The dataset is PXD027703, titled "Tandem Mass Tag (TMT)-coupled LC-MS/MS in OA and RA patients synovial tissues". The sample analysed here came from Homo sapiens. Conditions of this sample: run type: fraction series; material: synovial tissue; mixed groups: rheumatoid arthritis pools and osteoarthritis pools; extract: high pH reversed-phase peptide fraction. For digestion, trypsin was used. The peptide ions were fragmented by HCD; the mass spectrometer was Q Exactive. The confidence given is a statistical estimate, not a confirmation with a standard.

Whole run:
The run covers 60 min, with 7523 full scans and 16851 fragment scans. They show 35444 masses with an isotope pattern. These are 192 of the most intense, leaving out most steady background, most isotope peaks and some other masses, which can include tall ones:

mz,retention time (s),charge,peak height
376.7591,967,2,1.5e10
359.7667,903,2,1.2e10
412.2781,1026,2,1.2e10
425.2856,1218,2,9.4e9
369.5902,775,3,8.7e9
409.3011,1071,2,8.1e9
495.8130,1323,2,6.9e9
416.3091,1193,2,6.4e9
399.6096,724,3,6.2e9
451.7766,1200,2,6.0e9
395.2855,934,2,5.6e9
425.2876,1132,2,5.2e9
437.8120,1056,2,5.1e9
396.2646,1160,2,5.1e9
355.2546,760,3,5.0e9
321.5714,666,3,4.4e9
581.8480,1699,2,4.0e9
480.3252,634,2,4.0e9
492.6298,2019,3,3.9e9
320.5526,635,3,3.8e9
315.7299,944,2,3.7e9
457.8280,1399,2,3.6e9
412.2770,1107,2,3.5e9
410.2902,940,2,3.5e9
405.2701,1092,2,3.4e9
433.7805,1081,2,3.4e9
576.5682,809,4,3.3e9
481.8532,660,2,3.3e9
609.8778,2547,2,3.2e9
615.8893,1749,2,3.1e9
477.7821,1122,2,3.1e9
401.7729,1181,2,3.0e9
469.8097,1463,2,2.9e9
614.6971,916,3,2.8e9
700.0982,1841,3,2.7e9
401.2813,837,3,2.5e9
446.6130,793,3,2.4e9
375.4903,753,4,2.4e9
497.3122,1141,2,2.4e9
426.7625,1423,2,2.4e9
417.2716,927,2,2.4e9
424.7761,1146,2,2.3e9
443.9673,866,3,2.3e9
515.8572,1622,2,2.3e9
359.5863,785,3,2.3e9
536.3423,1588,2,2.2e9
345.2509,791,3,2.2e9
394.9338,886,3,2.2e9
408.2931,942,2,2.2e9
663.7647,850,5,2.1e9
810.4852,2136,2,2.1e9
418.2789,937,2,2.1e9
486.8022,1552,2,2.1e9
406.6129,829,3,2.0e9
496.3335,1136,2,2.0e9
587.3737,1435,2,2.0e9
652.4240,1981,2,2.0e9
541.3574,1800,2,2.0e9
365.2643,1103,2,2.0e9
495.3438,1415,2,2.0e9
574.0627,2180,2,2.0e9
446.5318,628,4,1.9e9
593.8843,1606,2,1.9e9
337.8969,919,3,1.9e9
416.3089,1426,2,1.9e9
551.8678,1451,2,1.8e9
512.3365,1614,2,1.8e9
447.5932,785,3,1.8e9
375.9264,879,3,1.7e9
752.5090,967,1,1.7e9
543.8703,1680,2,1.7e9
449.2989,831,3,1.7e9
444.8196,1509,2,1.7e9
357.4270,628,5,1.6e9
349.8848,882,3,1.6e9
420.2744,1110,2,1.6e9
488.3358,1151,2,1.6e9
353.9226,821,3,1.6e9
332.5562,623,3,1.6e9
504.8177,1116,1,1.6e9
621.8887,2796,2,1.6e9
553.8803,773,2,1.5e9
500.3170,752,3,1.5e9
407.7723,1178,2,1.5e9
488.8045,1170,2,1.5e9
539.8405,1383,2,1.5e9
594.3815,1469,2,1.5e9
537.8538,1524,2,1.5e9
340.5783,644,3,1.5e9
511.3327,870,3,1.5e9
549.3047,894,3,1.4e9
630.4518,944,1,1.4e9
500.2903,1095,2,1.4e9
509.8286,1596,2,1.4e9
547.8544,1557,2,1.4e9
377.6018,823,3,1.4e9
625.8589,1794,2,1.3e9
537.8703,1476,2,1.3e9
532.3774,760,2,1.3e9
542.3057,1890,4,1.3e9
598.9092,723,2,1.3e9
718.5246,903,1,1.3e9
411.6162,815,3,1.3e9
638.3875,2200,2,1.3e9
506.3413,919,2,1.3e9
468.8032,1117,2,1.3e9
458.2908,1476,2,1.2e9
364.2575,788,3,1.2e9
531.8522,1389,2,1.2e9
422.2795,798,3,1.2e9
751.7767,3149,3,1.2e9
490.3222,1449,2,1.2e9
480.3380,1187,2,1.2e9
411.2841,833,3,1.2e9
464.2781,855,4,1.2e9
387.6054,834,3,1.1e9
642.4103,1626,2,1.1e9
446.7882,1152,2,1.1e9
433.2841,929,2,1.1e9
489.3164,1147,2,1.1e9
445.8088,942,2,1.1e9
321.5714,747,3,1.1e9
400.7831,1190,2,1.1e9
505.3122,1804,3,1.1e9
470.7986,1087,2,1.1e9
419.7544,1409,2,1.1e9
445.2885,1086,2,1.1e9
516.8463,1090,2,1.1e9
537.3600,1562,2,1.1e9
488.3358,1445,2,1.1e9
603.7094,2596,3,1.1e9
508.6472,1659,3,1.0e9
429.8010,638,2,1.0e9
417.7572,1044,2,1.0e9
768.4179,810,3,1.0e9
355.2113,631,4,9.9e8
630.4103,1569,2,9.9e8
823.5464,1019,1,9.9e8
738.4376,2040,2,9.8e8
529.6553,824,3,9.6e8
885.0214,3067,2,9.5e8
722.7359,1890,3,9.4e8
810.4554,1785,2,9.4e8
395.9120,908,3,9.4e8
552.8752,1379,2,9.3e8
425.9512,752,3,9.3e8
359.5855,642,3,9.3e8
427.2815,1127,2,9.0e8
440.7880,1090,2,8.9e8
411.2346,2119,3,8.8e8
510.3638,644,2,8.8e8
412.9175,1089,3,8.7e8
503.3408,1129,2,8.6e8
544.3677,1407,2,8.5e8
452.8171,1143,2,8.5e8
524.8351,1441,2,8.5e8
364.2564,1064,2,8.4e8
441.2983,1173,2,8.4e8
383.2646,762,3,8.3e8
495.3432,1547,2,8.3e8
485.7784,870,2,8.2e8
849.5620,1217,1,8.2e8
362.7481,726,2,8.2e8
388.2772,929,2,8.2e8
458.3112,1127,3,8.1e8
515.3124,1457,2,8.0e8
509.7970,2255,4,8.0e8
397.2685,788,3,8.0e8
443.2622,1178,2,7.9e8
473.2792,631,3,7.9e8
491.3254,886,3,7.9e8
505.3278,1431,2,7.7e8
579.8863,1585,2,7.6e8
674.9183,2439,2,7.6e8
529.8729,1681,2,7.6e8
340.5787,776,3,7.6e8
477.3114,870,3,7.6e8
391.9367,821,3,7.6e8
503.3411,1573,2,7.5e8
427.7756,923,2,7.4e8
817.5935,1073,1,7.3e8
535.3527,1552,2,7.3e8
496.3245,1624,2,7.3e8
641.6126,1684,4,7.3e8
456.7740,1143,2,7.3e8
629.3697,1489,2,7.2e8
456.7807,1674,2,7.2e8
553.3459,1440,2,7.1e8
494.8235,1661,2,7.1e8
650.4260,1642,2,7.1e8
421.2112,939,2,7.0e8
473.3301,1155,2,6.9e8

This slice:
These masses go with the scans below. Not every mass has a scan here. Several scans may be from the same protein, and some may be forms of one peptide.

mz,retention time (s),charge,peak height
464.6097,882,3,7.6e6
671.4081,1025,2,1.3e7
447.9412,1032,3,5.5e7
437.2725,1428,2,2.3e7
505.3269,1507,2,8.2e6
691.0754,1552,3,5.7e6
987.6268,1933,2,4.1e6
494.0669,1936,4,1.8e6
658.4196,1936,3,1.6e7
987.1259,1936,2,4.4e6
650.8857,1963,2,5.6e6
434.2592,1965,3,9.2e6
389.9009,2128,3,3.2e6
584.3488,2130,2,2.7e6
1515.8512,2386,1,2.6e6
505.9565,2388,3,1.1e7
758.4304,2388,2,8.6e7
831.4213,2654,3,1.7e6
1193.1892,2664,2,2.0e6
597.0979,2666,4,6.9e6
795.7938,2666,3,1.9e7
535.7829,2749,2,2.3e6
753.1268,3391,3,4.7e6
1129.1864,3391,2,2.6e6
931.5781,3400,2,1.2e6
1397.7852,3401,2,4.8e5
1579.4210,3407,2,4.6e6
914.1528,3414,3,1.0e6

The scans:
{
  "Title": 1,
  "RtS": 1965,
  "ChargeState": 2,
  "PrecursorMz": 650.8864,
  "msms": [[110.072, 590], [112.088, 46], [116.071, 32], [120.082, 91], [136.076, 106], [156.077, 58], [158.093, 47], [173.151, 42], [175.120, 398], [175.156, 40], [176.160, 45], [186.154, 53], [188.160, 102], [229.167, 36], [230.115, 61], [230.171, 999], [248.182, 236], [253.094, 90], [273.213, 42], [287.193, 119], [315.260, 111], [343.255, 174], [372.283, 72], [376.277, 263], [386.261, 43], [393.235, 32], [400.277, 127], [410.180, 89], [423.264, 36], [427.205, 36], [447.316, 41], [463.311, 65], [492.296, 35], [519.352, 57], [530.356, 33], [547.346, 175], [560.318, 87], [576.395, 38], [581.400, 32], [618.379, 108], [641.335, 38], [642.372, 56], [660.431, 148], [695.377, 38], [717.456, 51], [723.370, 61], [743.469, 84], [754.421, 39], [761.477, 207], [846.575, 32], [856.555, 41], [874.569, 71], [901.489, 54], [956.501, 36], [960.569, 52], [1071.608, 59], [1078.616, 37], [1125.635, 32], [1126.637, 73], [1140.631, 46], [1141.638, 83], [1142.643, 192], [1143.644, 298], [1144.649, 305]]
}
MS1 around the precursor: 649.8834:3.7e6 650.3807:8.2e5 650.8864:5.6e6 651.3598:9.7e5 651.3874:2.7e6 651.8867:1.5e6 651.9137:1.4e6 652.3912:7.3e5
Ranking:
- (tmt)-GLFITIHDR, 0.99
From: NADP-dependent malic enzyme (ME1, P48163)
Fragment assignments: 175.120 [y1], 427.205 [y3], 641.335 [y5], 754.421 [y6], 901.489 [y7], 287.193 [b1], 400.277 [b2], 547.346 [b3], 660.431 [b4], 761.477 [b5], 874.569 [b6], 1126.637 [b8], 158.093 [y1-17], 410.180 [y3-17], 743.469 [b5-18], 856.555 [b6-18], 372.283 [a2], 519.352 [a3], 642.372 [precursor-17^2+], 110.072 [immonium H], 112.088 [immonium R-17], 120.082 [immonium F], 230.171 [tag ion]

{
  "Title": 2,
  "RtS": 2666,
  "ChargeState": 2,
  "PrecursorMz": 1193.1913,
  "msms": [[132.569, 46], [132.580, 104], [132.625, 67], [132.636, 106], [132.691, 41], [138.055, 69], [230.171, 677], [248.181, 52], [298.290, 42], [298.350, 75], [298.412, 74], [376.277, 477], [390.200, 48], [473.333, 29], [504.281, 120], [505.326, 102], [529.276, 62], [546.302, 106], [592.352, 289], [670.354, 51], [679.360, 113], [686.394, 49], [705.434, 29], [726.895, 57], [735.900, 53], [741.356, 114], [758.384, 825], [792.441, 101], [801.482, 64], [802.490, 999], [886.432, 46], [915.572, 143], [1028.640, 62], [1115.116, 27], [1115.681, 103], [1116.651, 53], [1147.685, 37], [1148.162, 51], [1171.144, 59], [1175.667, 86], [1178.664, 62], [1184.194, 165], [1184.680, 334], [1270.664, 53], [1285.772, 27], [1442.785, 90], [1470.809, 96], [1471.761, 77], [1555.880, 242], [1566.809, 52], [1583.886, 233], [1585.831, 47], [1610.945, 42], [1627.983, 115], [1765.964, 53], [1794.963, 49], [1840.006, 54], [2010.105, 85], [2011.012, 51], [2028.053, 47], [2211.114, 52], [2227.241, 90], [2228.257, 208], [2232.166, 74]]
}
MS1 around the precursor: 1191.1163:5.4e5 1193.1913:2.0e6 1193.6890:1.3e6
Ranking:
- (tmt)-C(cam)RPDQLTGLSLLPLSEK(tmt), 0.99
From: Plectin (PLEC, Q15149)
Fragment assignments: 376.277 [y1], 505.326 [y2], 592.352 [y3], 705.434 [y4], 802.490 [y5], 915.572 [y6], 1028.640 [y7], 1115.681 [y8], 1285.772 [y10], 1627.983 [y13], 390.200 [b1], 546.302 [b2], 758.384 [b4], 886.432 [b5], 1270.664 [b9], 679.360 [b10^2+], 1470.809 [b11], 735.900 [b11^2+], 1583.886 [b12], 792.441 [b12^2+], 2010.105 [b16], 1610.945 [y13-17], 529.276 [b2-17], 741.356 [b4-17], 670.354 [b10-18^2+], 726.895 [b11-18^2+], 1555.880 [a12], 1184.194 [precursor-18^2+], 1184.680 [precursor-17^2+], 230.171 [tag ion]

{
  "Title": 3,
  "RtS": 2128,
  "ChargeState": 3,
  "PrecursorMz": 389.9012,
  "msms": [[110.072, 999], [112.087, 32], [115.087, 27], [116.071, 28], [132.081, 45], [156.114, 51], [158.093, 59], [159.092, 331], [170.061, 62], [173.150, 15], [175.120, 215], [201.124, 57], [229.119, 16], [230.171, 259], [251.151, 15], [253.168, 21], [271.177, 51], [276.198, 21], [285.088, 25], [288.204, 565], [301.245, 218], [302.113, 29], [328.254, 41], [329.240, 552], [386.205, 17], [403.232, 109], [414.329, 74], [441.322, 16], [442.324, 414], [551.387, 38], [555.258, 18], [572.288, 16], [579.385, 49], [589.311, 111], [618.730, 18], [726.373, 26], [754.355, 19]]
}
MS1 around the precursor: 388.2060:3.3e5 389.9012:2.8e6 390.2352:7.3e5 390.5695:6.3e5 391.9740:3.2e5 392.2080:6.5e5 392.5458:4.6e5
Ranking:
- (tmt)-VLHWDLR, 0.99
From: Matrix remodeling-associated protein 8 (MXRA8, Q9BRK3)
Fragment assignments: 175.120 [y1], 288.204 [y2], 403.232 [y3], 589.311 [y4], 726.373 [y5], 329.240 [b1], 442.324 [b2], 579.385 [b3], 158.093 [y1-17], 271.177 [y2-17], 386.205 [y3-17], 572.288 [y4-17], 301.245 [a1], 414.329 [a2], 551.387 [a3], 201.124 [DL-28 internal], 229.119 [DL internal], 251.151 [LH internal], 302.113 [WD internal], 110.072 [immonium H], 112.087 [immonium R-17], 159.092 [immonium W], 230.171 [tag ion]

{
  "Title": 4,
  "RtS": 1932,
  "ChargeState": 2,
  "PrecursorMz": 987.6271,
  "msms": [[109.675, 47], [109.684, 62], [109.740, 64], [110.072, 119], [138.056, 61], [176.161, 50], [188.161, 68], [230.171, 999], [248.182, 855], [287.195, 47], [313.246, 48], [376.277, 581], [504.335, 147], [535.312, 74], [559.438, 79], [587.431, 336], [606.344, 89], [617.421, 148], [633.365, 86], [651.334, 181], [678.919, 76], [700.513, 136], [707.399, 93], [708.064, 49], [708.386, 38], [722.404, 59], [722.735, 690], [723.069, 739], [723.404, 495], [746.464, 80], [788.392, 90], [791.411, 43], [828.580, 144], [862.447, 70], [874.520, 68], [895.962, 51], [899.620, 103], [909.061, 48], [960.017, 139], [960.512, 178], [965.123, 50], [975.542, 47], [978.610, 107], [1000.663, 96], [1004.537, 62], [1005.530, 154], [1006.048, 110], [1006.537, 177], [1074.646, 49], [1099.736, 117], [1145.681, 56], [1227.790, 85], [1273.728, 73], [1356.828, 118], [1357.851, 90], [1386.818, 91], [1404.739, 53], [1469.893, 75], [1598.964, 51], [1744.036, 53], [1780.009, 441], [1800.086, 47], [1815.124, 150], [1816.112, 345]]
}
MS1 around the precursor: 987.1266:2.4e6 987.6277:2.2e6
Ranking:
- (tmt)-K(tmt)LQATVQELQK(tmt) at M+1, 0.99
From: Coronin-1A (CORO1A, P31146)
Fragment assignments: 376.277 [y1], 504.335 [y2], 617.421 [y3], 746.464 [y4], 874.520 [y5], 1074.646 [y7], 1145.681 [y8], 1273.728 [y9], 1386.818 [y10], 587.431 [b1], 700.513 [b2], 828.580 [b3], 899.620 [b4], 1000.663 [b5], 1099.736 [b6], 1227.790 [b7], 1356.828 [b8], 678.919 [b8^2+], 1469.893 [b9], 559.438 [a1], 978.610 [precursor-17^2+], 230.171 [tag ion]

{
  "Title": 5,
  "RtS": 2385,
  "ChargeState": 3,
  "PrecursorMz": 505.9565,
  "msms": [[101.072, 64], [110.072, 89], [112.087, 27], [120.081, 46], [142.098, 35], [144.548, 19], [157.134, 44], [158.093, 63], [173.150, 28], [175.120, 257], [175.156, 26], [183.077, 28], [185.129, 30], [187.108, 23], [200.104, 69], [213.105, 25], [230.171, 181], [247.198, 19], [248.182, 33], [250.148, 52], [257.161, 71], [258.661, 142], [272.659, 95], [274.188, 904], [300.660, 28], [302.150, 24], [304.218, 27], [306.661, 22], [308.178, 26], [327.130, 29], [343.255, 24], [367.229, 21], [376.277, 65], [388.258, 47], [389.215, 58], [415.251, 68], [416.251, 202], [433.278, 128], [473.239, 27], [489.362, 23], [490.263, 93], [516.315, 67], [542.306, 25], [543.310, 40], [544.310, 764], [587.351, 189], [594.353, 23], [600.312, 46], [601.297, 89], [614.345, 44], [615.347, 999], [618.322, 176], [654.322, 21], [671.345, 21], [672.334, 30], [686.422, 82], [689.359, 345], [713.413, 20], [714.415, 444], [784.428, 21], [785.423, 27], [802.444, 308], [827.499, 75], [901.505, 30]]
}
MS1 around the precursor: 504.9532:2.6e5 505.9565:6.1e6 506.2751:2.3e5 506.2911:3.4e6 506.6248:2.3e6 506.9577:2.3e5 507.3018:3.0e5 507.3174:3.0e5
Ranking:
- (tmt)-WQAVLAQTDVR, 0.99
From: Plectin (PLEC, Q15149)
Fragment assignments: 175.120 [y1], 274.188 [y2], 389.215 [y3], 490.263 [y4], 618.322 [y5], 689.359 [y6], 802.444 [y7], 901.505 [y8], 416.251 [b1], 544.310 [b2], 615.347 [b3], 714.415 [b4], 827.499 [b5], 158.093 [y1-17], 257.161 [y2-17], 473.239 [y4-17], 600.312 [y5-18], 601.297 [y5-17], 300.660 [y5-18^2+], 671.345 [y6-18], 672.334 [y6-17], 784.428 [y7-18], 785.423 [y7-17], 388.258 [a1], 516.315 [a2], 587.351 [a3], 686.422 [a4], 157.134 [LA-28 internal], 185.129 [LA internal], 200.104 [QA internal], 101.072 [immonium Q], 112.087 [immonium R-17], 230.171 [tag ion]

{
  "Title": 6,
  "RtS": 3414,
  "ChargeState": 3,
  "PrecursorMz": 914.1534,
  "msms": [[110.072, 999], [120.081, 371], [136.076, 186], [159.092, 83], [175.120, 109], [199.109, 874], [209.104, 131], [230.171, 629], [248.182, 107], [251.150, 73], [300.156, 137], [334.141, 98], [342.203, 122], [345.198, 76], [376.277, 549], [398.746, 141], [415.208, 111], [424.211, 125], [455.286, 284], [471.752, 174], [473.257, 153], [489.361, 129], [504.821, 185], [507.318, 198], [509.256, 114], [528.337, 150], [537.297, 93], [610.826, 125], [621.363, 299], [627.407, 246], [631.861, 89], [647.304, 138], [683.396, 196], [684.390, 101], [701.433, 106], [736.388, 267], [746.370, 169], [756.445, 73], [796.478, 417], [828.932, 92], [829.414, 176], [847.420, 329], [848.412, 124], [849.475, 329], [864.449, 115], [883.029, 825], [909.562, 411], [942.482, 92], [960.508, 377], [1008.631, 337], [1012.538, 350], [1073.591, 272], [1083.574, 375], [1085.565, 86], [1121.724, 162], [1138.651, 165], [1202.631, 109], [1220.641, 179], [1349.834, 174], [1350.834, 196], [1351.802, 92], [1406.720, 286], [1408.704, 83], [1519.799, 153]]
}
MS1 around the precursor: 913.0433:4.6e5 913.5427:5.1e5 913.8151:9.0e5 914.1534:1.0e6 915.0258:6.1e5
Ranking: none found

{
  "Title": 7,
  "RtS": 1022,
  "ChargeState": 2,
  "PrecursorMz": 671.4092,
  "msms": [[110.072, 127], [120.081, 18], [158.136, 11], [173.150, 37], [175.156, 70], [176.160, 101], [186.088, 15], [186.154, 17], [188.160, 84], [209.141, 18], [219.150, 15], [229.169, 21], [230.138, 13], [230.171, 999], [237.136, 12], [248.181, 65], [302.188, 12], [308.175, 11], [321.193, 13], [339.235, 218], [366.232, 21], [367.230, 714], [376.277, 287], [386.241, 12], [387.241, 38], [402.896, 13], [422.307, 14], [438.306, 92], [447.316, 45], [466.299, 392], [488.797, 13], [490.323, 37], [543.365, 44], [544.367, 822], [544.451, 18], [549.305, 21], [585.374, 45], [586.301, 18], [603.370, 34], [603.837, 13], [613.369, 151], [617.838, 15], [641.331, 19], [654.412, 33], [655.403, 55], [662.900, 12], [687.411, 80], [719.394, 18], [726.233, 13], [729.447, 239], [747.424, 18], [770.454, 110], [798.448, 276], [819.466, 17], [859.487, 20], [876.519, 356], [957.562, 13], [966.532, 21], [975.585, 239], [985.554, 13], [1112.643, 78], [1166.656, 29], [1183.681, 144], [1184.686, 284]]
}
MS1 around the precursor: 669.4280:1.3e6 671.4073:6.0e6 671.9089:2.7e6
Ranking:
- (tmt)-HVFGQPAK(tmt), 0.99
From: Coronin-1A (CORO1A, P31146)
Fragment assignments: 376.277 [y1], 447.316 [y2], 544.367 [y3], 729.447 [y5], 876.519 [y6], 975.585 [y7], 367.230 [b1], 466.299 [b2], 613.369 [b3], 798.448 [b5], 966.532 [b7], 654.412 [y4-18], 655.403 [y4-17], 859.487 [y6-17], 339.235 [a1], 438.306 [a2], 585.374 [a3], 770.454 [a5], 662.900 [precursor-17^2+], 186.088 [GQ internal], 110.072 [immonium H], 120.081 [immonium F], 230.171 [tag ion]

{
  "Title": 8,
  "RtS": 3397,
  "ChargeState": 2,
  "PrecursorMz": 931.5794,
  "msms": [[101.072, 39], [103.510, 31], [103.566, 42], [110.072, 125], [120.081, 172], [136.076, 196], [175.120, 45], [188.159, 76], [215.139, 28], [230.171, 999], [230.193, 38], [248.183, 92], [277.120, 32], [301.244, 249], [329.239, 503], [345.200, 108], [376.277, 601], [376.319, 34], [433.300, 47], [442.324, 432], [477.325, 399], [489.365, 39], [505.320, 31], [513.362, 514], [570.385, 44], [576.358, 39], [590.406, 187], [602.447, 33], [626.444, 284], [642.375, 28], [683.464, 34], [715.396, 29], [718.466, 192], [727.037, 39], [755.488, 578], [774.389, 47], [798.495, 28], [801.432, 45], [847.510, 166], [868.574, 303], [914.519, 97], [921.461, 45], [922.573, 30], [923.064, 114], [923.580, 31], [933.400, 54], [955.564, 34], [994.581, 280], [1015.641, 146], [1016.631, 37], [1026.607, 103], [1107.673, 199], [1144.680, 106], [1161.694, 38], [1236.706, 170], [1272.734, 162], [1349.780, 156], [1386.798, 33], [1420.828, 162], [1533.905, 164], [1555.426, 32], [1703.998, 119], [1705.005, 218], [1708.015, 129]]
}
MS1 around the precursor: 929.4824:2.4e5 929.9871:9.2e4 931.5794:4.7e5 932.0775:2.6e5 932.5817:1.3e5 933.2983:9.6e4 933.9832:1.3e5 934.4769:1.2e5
Ranking:
- (tmt)-VLALELFEQITK(tmt), 0.99
From: Interferon-induced, double-stranded RNA-activated protein kinase (EIF2AK2, P19525)
Fragment assignments: 376.277 [y1], 477.325 [y2], 590.406 [y3], 718.466 [y4], 847.510 [y5], 994.581 [y6], 1107.673 [y7], 1236.706 [y8], 1349.780 [y9], 1420.828 [y10], 1533.905 [y11], 329.239 [b1], 442.324 [b2], 513.362 [b3], 626.444 [b4], 755.488 [b5], 868.574 [b6], 1015.641 [b7], 1144.680 [b8], 1272.734 [b9], 301.244 [a1], 922.573 [precursor-18^2+], 923.064 [precursor-17^2+], 215.139 [IT internal], 277.120 [FE internal], 101.072 [immonium Q], 120.081 [immonium F], 230.171 [tag ion]

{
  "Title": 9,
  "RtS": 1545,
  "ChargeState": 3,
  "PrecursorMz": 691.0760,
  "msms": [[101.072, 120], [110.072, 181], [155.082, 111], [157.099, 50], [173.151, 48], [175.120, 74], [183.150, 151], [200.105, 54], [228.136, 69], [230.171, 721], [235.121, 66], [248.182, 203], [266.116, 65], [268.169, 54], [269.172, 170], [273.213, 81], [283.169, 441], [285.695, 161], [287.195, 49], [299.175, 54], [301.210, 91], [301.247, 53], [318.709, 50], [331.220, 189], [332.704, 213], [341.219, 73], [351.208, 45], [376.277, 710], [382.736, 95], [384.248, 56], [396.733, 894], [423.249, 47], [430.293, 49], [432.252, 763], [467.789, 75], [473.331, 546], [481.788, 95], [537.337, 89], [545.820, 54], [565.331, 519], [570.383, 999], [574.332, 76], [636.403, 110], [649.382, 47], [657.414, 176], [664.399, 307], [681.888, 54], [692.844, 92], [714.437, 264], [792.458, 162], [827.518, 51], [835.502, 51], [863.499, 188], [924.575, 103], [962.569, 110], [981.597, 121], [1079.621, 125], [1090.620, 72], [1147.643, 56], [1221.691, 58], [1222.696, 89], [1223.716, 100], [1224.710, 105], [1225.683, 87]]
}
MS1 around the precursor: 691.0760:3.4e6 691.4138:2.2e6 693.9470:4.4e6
Ranking:
- (tmt)-TPHVQAVQGPLGSPPK(tmt), 0.99
From: Plectin (PLEC, Q15149)
Fragment assignments: 376.277 [y1], 473.331 [y2], 570.383 [y3], 285.695 [y3^2+], 657.414 [y4], 714.437 [y5], 827.518 [y6], 924.575 [y7], 981.597 [y8], 331.220 [b1], 565.331 [b3], 283.169 [b3^2+], 664.399 [b4], 332.704 [b4^2+], 792.458 [b5], 396.733 [b5^2+], 863.499 [b6], 432.252 [b6^2+], 962.569 [b7], 481.788 [b7^2+], 1090.620 [b8], 545.820 [b8^2+], 1147.643 [b9], 574.332 [b9^2+], 423.249 [b6-18^2+], 537.337 [a3], 636.403 [a4], 835.502 [a6], 155.082 [GP internal], 200.105 [QA internal], 228.136 [VQ internal], 235.121 [PH internal], 268.169 [GPL internal], 299.175 [VQA internal], 101.072 [immonium Q], 110.072 [immonium H], 230.171 [tag ion]

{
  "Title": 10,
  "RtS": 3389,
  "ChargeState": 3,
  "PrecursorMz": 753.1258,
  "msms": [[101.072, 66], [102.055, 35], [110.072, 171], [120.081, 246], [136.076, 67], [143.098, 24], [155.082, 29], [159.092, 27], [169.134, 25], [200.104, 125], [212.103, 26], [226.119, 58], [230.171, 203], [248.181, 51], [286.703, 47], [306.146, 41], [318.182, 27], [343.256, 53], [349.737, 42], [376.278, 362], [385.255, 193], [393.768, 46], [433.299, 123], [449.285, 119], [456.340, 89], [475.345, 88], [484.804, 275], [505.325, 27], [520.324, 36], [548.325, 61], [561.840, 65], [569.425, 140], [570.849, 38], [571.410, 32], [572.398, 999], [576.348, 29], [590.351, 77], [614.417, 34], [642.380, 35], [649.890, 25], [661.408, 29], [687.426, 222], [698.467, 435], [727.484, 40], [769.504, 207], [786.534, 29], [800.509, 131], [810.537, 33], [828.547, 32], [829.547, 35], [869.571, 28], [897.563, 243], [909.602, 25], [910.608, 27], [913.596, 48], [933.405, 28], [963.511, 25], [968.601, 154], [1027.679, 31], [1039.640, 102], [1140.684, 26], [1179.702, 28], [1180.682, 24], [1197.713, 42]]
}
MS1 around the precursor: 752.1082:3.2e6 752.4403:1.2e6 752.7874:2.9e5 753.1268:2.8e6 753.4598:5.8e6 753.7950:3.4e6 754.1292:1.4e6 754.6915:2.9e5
Ranking:
- (tmt)-LLLEAQAATGFLLDPVK(tmt), 0.99
From: Plectin (PLEC, Q15149)
Fragment assignments: 376.278 [y1], 475.345 [y2], 572.398 [y3], 286.703 [y3^2+], 687.426 [y4], 800.509 [y5], 913.596 [y6], 343.256 [b1], 456.340 [b2], 569.425 [b3], 698.467 [b4], 769.504 [b5], 897.563 [b6], 968.601 [b7], 1039.640 [b8], 1140.684 [b9], 1197.713 [b10], 1179.702 [b10-18], 1180.682 [b10-17], 869.571 [a6], 200.104 [AQ internal], 306.146 [TGF internal], 318.182 [GFL internal], 101.072 [immonium Q], 102.055 [immonium E], 120.081 [immonium F], 230.171 [tag ion]

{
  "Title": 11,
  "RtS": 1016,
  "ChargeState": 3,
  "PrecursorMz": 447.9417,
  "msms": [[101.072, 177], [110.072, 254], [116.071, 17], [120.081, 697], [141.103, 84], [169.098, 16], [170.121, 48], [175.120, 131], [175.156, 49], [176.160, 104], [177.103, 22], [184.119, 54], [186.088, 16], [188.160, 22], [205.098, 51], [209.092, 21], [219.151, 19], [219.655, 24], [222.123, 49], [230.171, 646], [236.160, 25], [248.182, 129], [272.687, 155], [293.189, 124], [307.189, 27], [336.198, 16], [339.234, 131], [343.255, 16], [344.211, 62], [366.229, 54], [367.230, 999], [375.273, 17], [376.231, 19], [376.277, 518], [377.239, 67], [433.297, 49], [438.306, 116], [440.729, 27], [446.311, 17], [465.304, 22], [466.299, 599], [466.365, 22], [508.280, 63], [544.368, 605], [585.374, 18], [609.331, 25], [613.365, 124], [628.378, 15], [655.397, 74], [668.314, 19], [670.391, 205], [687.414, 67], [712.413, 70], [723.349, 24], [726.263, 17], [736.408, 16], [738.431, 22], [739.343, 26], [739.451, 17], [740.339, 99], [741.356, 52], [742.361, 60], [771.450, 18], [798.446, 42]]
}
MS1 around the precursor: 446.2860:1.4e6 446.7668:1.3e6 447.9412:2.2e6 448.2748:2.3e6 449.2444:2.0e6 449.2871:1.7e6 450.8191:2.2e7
Same neutral mass as scan 7, in a different charge state and at about the same time. The peaks in common include that scan's b1, b2, b3, b5, y1 and y3.
Ranking:
- (tmt)-HVFGQPAK(tmt), 0.95
From: Coronin-1A (CORO1A, P31146)
Fragment assignments: 376.277 [y1], 544.368 [y3], 272.687 [y3^2+], 367.230 [b1], 184.119 [b1^2+], 466.299 [b2], 613.365 [b3], 307.189 [b3^2+], 670.391 [b4], 798.446 [b5], 655.397 [y4-17], 339.234 [a1], 438.306 [a2], 585.374 [a3], 141.103 [PA-28 internal], 169.098 [PA internal], 177.103 [FG-28 internal], 186.088 [GQ internal], 205.098 [FG internal], 101.072 [immonium Q], 110.072 [immonium H], 120.081 [immonium F], 230.171 [tag ion]

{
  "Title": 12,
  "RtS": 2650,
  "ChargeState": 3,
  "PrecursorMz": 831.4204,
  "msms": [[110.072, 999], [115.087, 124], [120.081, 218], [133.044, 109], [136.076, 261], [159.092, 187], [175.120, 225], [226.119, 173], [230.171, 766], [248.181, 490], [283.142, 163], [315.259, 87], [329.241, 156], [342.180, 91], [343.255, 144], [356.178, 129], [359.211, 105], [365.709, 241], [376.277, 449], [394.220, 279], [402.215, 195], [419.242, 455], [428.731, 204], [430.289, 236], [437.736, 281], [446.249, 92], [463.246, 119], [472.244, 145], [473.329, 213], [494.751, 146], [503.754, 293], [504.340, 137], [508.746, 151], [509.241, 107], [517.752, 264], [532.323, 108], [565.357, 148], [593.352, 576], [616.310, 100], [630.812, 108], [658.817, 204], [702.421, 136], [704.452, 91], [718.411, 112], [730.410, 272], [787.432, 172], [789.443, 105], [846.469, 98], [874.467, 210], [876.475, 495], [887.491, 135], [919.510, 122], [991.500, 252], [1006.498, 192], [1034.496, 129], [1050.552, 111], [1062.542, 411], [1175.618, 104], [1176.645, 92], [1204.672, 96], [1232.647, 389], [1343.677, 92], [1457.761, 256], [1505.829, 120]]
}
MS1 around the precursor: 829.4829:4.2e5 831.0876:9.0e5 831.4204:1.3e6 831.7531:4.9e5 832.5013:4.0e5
Ranking:
- (tmt)-ISYHGSC(cam)PQGLADSAWIPFR at M+1, 0.99
From: C-type mannose receptor 2 (MRC2, Q9UBG0)
Fragment assignments: 175.120 [y1], 419.242 [y3], 532.323 [y4], 718.411 [y5], 789.443 [y6], 876.475 [y7], 991.500 [y8], 1062.542 [y9], 1175.618 [y10], 1232.647 [y11], 1457.761 [y13], 343.255 [b1], 430.289 [b2], 593.352 [b3], 730.410 [b4], 365.709 [b4^2+], 787.432 [b5], 394.220 [b5^2+], 874.467 [b6], 437.736 [b6^2+], 1034.496 [b7], 517.752 [b7^2+], 658.817 [b10^2+], 402.215 [y3-17], 1343.677 [y12-17], 428.731 [b6-18^2+], 508.746 [b7-18^2+], 315.259 [a1], 565.357 [a3], 846.469 [a6], 1006.498 [a7], 226.119 [PQ internal], 283.142 [PQG internal], 110.072 [immonium H], 120.081 [immonium F], 133.044 [immonium C(cam)], 136.076 [immonium Y], 159.092 [immonium W], 230.171 [tag ion]

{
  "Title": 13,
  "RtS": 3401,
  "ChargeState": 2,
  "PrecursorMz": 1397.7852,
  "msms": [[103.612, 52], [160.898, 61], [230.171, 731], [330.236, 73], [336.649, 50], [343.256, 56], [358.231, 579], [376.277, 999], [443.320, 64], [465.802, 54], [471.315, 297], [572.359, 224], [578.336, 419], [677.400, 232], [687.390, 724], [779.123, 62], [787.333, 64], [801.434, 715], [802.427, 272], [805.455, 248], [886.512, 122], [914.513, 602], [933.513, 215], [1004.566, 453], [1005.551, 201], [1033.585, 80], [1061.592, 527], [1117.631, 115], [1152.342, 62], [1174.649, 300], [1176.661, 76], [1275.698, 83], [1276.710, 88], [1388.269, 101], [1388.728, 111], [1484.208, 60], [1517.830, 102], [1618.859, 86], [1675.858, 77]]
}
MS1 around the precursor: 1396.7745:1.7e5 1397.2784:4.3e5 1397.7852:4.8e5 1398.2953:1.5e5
Ranking:
- (tmt)-QITDNIFLTTAEVIAQQVSDK(tmt) at M+2, 0.99
From: NADP-dependent malic enzyme (ME1, P48163)
Fragment assignments: 376.277 [y1], 578.336 [y3], 677.400 [y4], 805.455 [y5], 933.513 [y6], 1004.566 [y7], 1117.631 [y8], 1517.830 [y12], 1618.859 [y13], 358.231 [b1], 471.315 [b2], 572.359 [b3], 687.390 [b4], 801.434 [b5], 914.513 [b6], 1061.592 [b7], 1174.649 [b8], 1275.698 [b9], 330.236 [a1], 443.320 [a2], 1033.585 [a7], 1388.269 [precursor-17^2+], 230.171 [tag ion], 1276.710 [b9 M+1]

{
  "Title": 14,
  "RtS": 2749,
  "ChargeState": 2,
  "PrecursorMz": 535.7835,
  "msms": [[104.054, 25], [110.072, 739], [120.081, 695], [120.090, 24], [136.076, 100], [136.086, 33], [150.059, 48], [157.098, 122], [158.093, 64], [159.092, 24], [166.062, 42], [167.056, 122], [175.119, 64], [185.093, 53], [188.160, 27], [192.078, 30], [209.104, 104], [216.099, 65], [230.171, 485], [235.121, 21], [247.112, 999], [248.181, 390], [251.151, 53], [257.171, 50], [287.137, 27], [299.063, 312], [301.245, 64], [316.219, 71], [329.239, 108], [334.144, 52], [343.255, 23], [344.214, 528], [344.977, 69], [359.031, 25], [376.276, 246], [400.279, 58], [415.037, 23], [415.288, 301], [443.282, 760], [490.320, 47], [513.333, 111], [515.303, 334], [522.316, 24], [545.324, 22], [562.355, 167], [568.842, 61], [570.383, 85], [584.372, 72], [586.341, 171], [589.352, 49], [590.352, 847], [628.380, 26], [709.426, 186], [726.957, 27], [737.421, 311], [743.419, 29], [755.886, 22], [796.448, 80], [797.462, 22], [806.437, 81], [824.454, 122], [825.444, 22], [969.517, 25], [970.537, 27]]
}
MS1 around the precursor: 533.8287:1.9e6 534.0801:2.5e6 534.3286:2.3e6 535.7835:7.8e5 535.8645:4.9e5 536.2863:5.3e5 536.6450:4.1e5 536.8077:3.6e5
Ranking:
- (tmt)-NVFFSPM, 0.98
From: Serpin B6 (SERPINB6, P35237) (or a close relative)
Fragment assignments: 150.059 [y1], 247.112 [y2], 334.144 [y3], 344.214 [b1], 443.282 [b2], 590.352 [b3], 737.421 [b4], 824.454 [b5], 806.437 [b5-18], 316.219 [a1], 415.288 [a2], 562.355 [a3], 709.426 [a4], 157.098 [SP-28 internal], 185.093 [SP internal], 104.054 [immonium M], 120.081 [immonium F], 230.171 [tag ion]

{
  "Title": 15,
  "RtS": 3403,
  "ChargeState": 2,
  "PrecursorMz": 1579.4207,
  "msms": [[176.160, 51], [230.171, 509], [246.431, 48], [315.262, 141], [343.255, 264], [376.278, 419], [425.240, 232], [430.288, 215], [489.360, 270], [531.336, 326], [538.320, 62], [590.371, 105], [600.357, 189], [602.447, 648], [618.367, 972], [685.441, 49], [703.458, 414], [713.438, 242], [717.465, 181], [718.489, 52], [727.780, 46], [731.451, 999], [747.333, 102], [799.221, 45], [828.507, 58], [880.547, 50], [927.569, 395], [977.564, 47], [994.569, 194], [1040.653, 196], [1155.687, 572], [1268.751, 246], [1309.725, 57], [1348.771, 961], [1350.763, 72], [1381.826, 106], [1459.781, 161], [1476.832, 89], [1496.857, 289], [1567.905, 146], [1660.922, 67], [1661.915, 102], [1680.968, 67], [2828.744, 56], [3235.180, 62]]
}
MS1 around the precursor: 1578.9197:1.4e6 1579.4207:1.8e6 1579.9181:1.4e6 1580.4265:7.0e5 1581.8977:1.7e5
Ranking:
- (tmt)-ISTSLPVLDLIDAIQPGSINYDLLK(tmt) at M+1, 0.99
From: Plastin-2 (LCP1, P13796)
Fragment assignments: 376.278 [y1], 489.360 [y2], 602.447 [y3], 717.465 [y4], 880.547 [y5], 994.569 [y6], 1348.771 [y10], 1476.832 [y11], 1660.922 [y13], 343.255 [b1], 430.288 [b2], 531.336 [b3], 618.367 [b4], 731.451 [b5], 828.507 [b6], 927.569 [b7], 1040.653 [b8], 1155.687 [b9], 1268.751 [b10], 1381.826 [b11], 1496.857 [b12], 1567.905 [b13], 977.564 [y6-17], 1459.781 [y11-17], 600.357 [b4-18], 713.438 [b5-18], 315.262 [a1], 590.371 [a4], 703.458 [a5], 425.240 [PVLD internal], 230.171 [tag ion], 1661.915 [y13 M+1]

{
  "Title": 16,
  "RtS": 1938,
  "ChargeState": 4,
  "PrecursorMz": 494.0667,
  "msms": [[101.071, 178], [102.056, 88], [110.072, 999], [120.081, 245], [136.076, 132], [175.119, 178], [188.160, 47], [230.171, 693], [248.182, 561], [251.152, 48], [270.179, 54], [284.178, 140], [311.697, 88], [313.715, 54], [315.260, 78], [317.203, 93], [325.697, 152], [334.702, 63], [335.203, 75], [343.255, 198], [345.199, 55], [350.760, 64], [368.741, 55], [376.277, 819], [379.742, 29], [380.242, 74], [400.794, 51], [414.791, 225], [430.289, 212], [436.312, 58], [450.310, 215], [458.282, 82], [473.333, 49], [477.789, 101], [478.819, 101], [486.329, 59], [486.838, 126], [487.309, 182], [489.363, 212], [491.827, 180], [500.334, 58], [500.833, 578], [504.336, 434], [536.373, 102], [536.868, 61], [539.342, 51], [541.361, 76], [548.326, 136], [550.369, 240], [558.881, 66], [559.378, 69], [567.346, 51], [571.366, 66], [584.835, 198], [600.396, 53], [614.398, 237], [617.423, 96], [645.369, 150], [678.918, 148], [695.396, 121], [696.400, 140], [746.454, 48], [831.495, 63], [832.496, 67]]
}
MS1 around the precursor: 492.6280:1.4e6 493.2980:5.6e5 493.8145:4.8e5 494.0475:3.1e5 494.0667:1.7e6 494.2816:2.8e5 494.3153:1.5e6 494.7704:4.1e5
Ranking:
- (tmt)-K(tmt)LQATVQELQK(tmt), 0.99
From: Coronin-1A (CORO1A, P31146)
Fragment assignments: 376.277 [y1], 504.336 [y2], 617.423 [y3], 350.760 [b2^2+], 414.791 [b3^2+], 450.310 [b4^2+], 500.833 [b5^2+], 550.369 [b6^2+], 614.398 [b7^2+], 678.918 [b8^2+], 486.329 [y2-18], 487.309 [y2-17], 600.396 [y3-17], 491.827 [b5-18^2+], 541.361 [b6-18^2+], 101.071 [immonium Q], 102.056 [immonium E], 230.171 [tag ion]

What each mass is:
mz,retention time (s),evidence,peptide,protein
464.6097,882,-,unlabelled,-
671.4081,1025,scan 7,(tmt)-HVFGQPAK(tmt),CORO1A
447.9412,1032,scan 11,(tmt)-HVFGQPAK(tmt),CORO1A
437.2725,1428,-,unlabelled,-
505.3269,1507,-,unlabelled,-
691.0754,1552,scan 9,(tmt)-TPHVQAVQGPLGSPPK(tmt),PLEC
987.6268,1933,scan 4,(tmt)-K(tmt)LQATVQELQK(tmt) at M+1,CORO1A
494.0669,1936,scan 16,(tmt)-K(tmt)LQATVQELQK(tmt),CORO1A
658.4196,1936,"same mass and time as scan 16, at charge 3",(tmt)-K(tmt)LQATVQELQK(tmt),CORO1A
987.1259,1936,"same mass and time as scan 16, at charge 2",(tmt)-K(tmt)LQATVQELQK(tmt),CORO1A
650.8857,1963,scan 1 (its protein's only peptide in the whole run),(tmt)-GLFITIHDR,ME1 (rests on one peptide)
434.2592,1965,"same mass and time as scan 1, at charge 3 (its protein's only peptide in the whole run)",(tmt)-GLFITIHDR,ME1 (rests on one peptide)
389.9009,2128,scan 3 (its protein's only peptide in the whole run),(tmt)-VLHWDLR,MXRA8 (rests on one peptide)
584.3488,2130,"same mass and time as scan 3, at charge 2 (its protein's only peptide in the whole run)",(tmt)-VLHWDLR,MXRA8 (rests on one peptide)
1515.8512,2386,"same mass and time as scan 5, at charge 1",(tmt)-WQAVLAQTDVR,PLEC
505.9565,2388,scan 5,(tmt)-WQAVLAQTDVR,PLEC
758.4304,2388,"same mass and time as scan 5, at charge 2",(tmt)-WQAVLAQTDVR,PLEC
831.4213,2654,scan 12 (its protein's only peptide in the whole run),(tmt)-ISYHGSC(cam)PQGLADSAWIPFR at M+1,MRC2 (rests on one peptide)
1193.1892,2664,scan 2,(tmt)-C(cam)RPDQLTGLSLLPLSEK(tmt),PLEC
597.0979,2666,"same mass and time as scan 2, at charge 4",(tmt)-C(cam)RPDQLTGLSLLPLSEK(tmt),PLEC
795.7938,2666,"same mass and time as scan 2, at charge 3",(tmt)-C(cam)RPDQLTGLSLLPLSEK(tmt),PLEC
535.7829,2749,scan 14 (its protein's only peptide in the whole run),(tmt)-NVFFSPM,SERPINB6 (or a close relative) (rests on one peptide)
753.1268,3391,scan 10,(tmt)-LLLEAQAATGFLLDPVK(tmt),PLEC
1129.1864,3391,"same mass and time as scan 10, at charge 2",(tmt)-LLLEAQAATGFLLDPVK(tmt),PLEC
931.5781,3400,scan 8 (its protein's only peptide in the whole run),(tmt)-VLALELFEQITK(tmt),EIF2AK2 (rests on one peptide)
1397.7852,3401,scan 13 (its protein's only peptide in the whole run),(tmt)-QITDNIFLTTAEVIAQQVSDK(tmt) at M+2,ME1 (rests on one peptide)
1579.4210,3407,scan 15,(tmt)-ISTSLPVLDLIDAIQPGSINYDLLK(tmt) at M+1,LCP1
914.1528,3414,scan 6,unlabelled,-

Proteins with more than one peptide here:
- Scans 1 and 13: 2 peptides of NADP-dependent malic enzyme (ME1, P48163). These scans cover residues 122-130 and 472-492 of its 572 residues.
- Scans 2, 5, 9 and 10: 4 peptides of Plectin (PLEC, Q15149). These scans cover residues 113-128, 1325-1335, 3336-3352 and 3859-3875 of its 4684 residues.
- Scans 4, 7, 11 and 16: 2 peptides of Coronin-1A (CORO1A, P31146). These scans cover residues 13-20 and 439-449 of its 461 residues.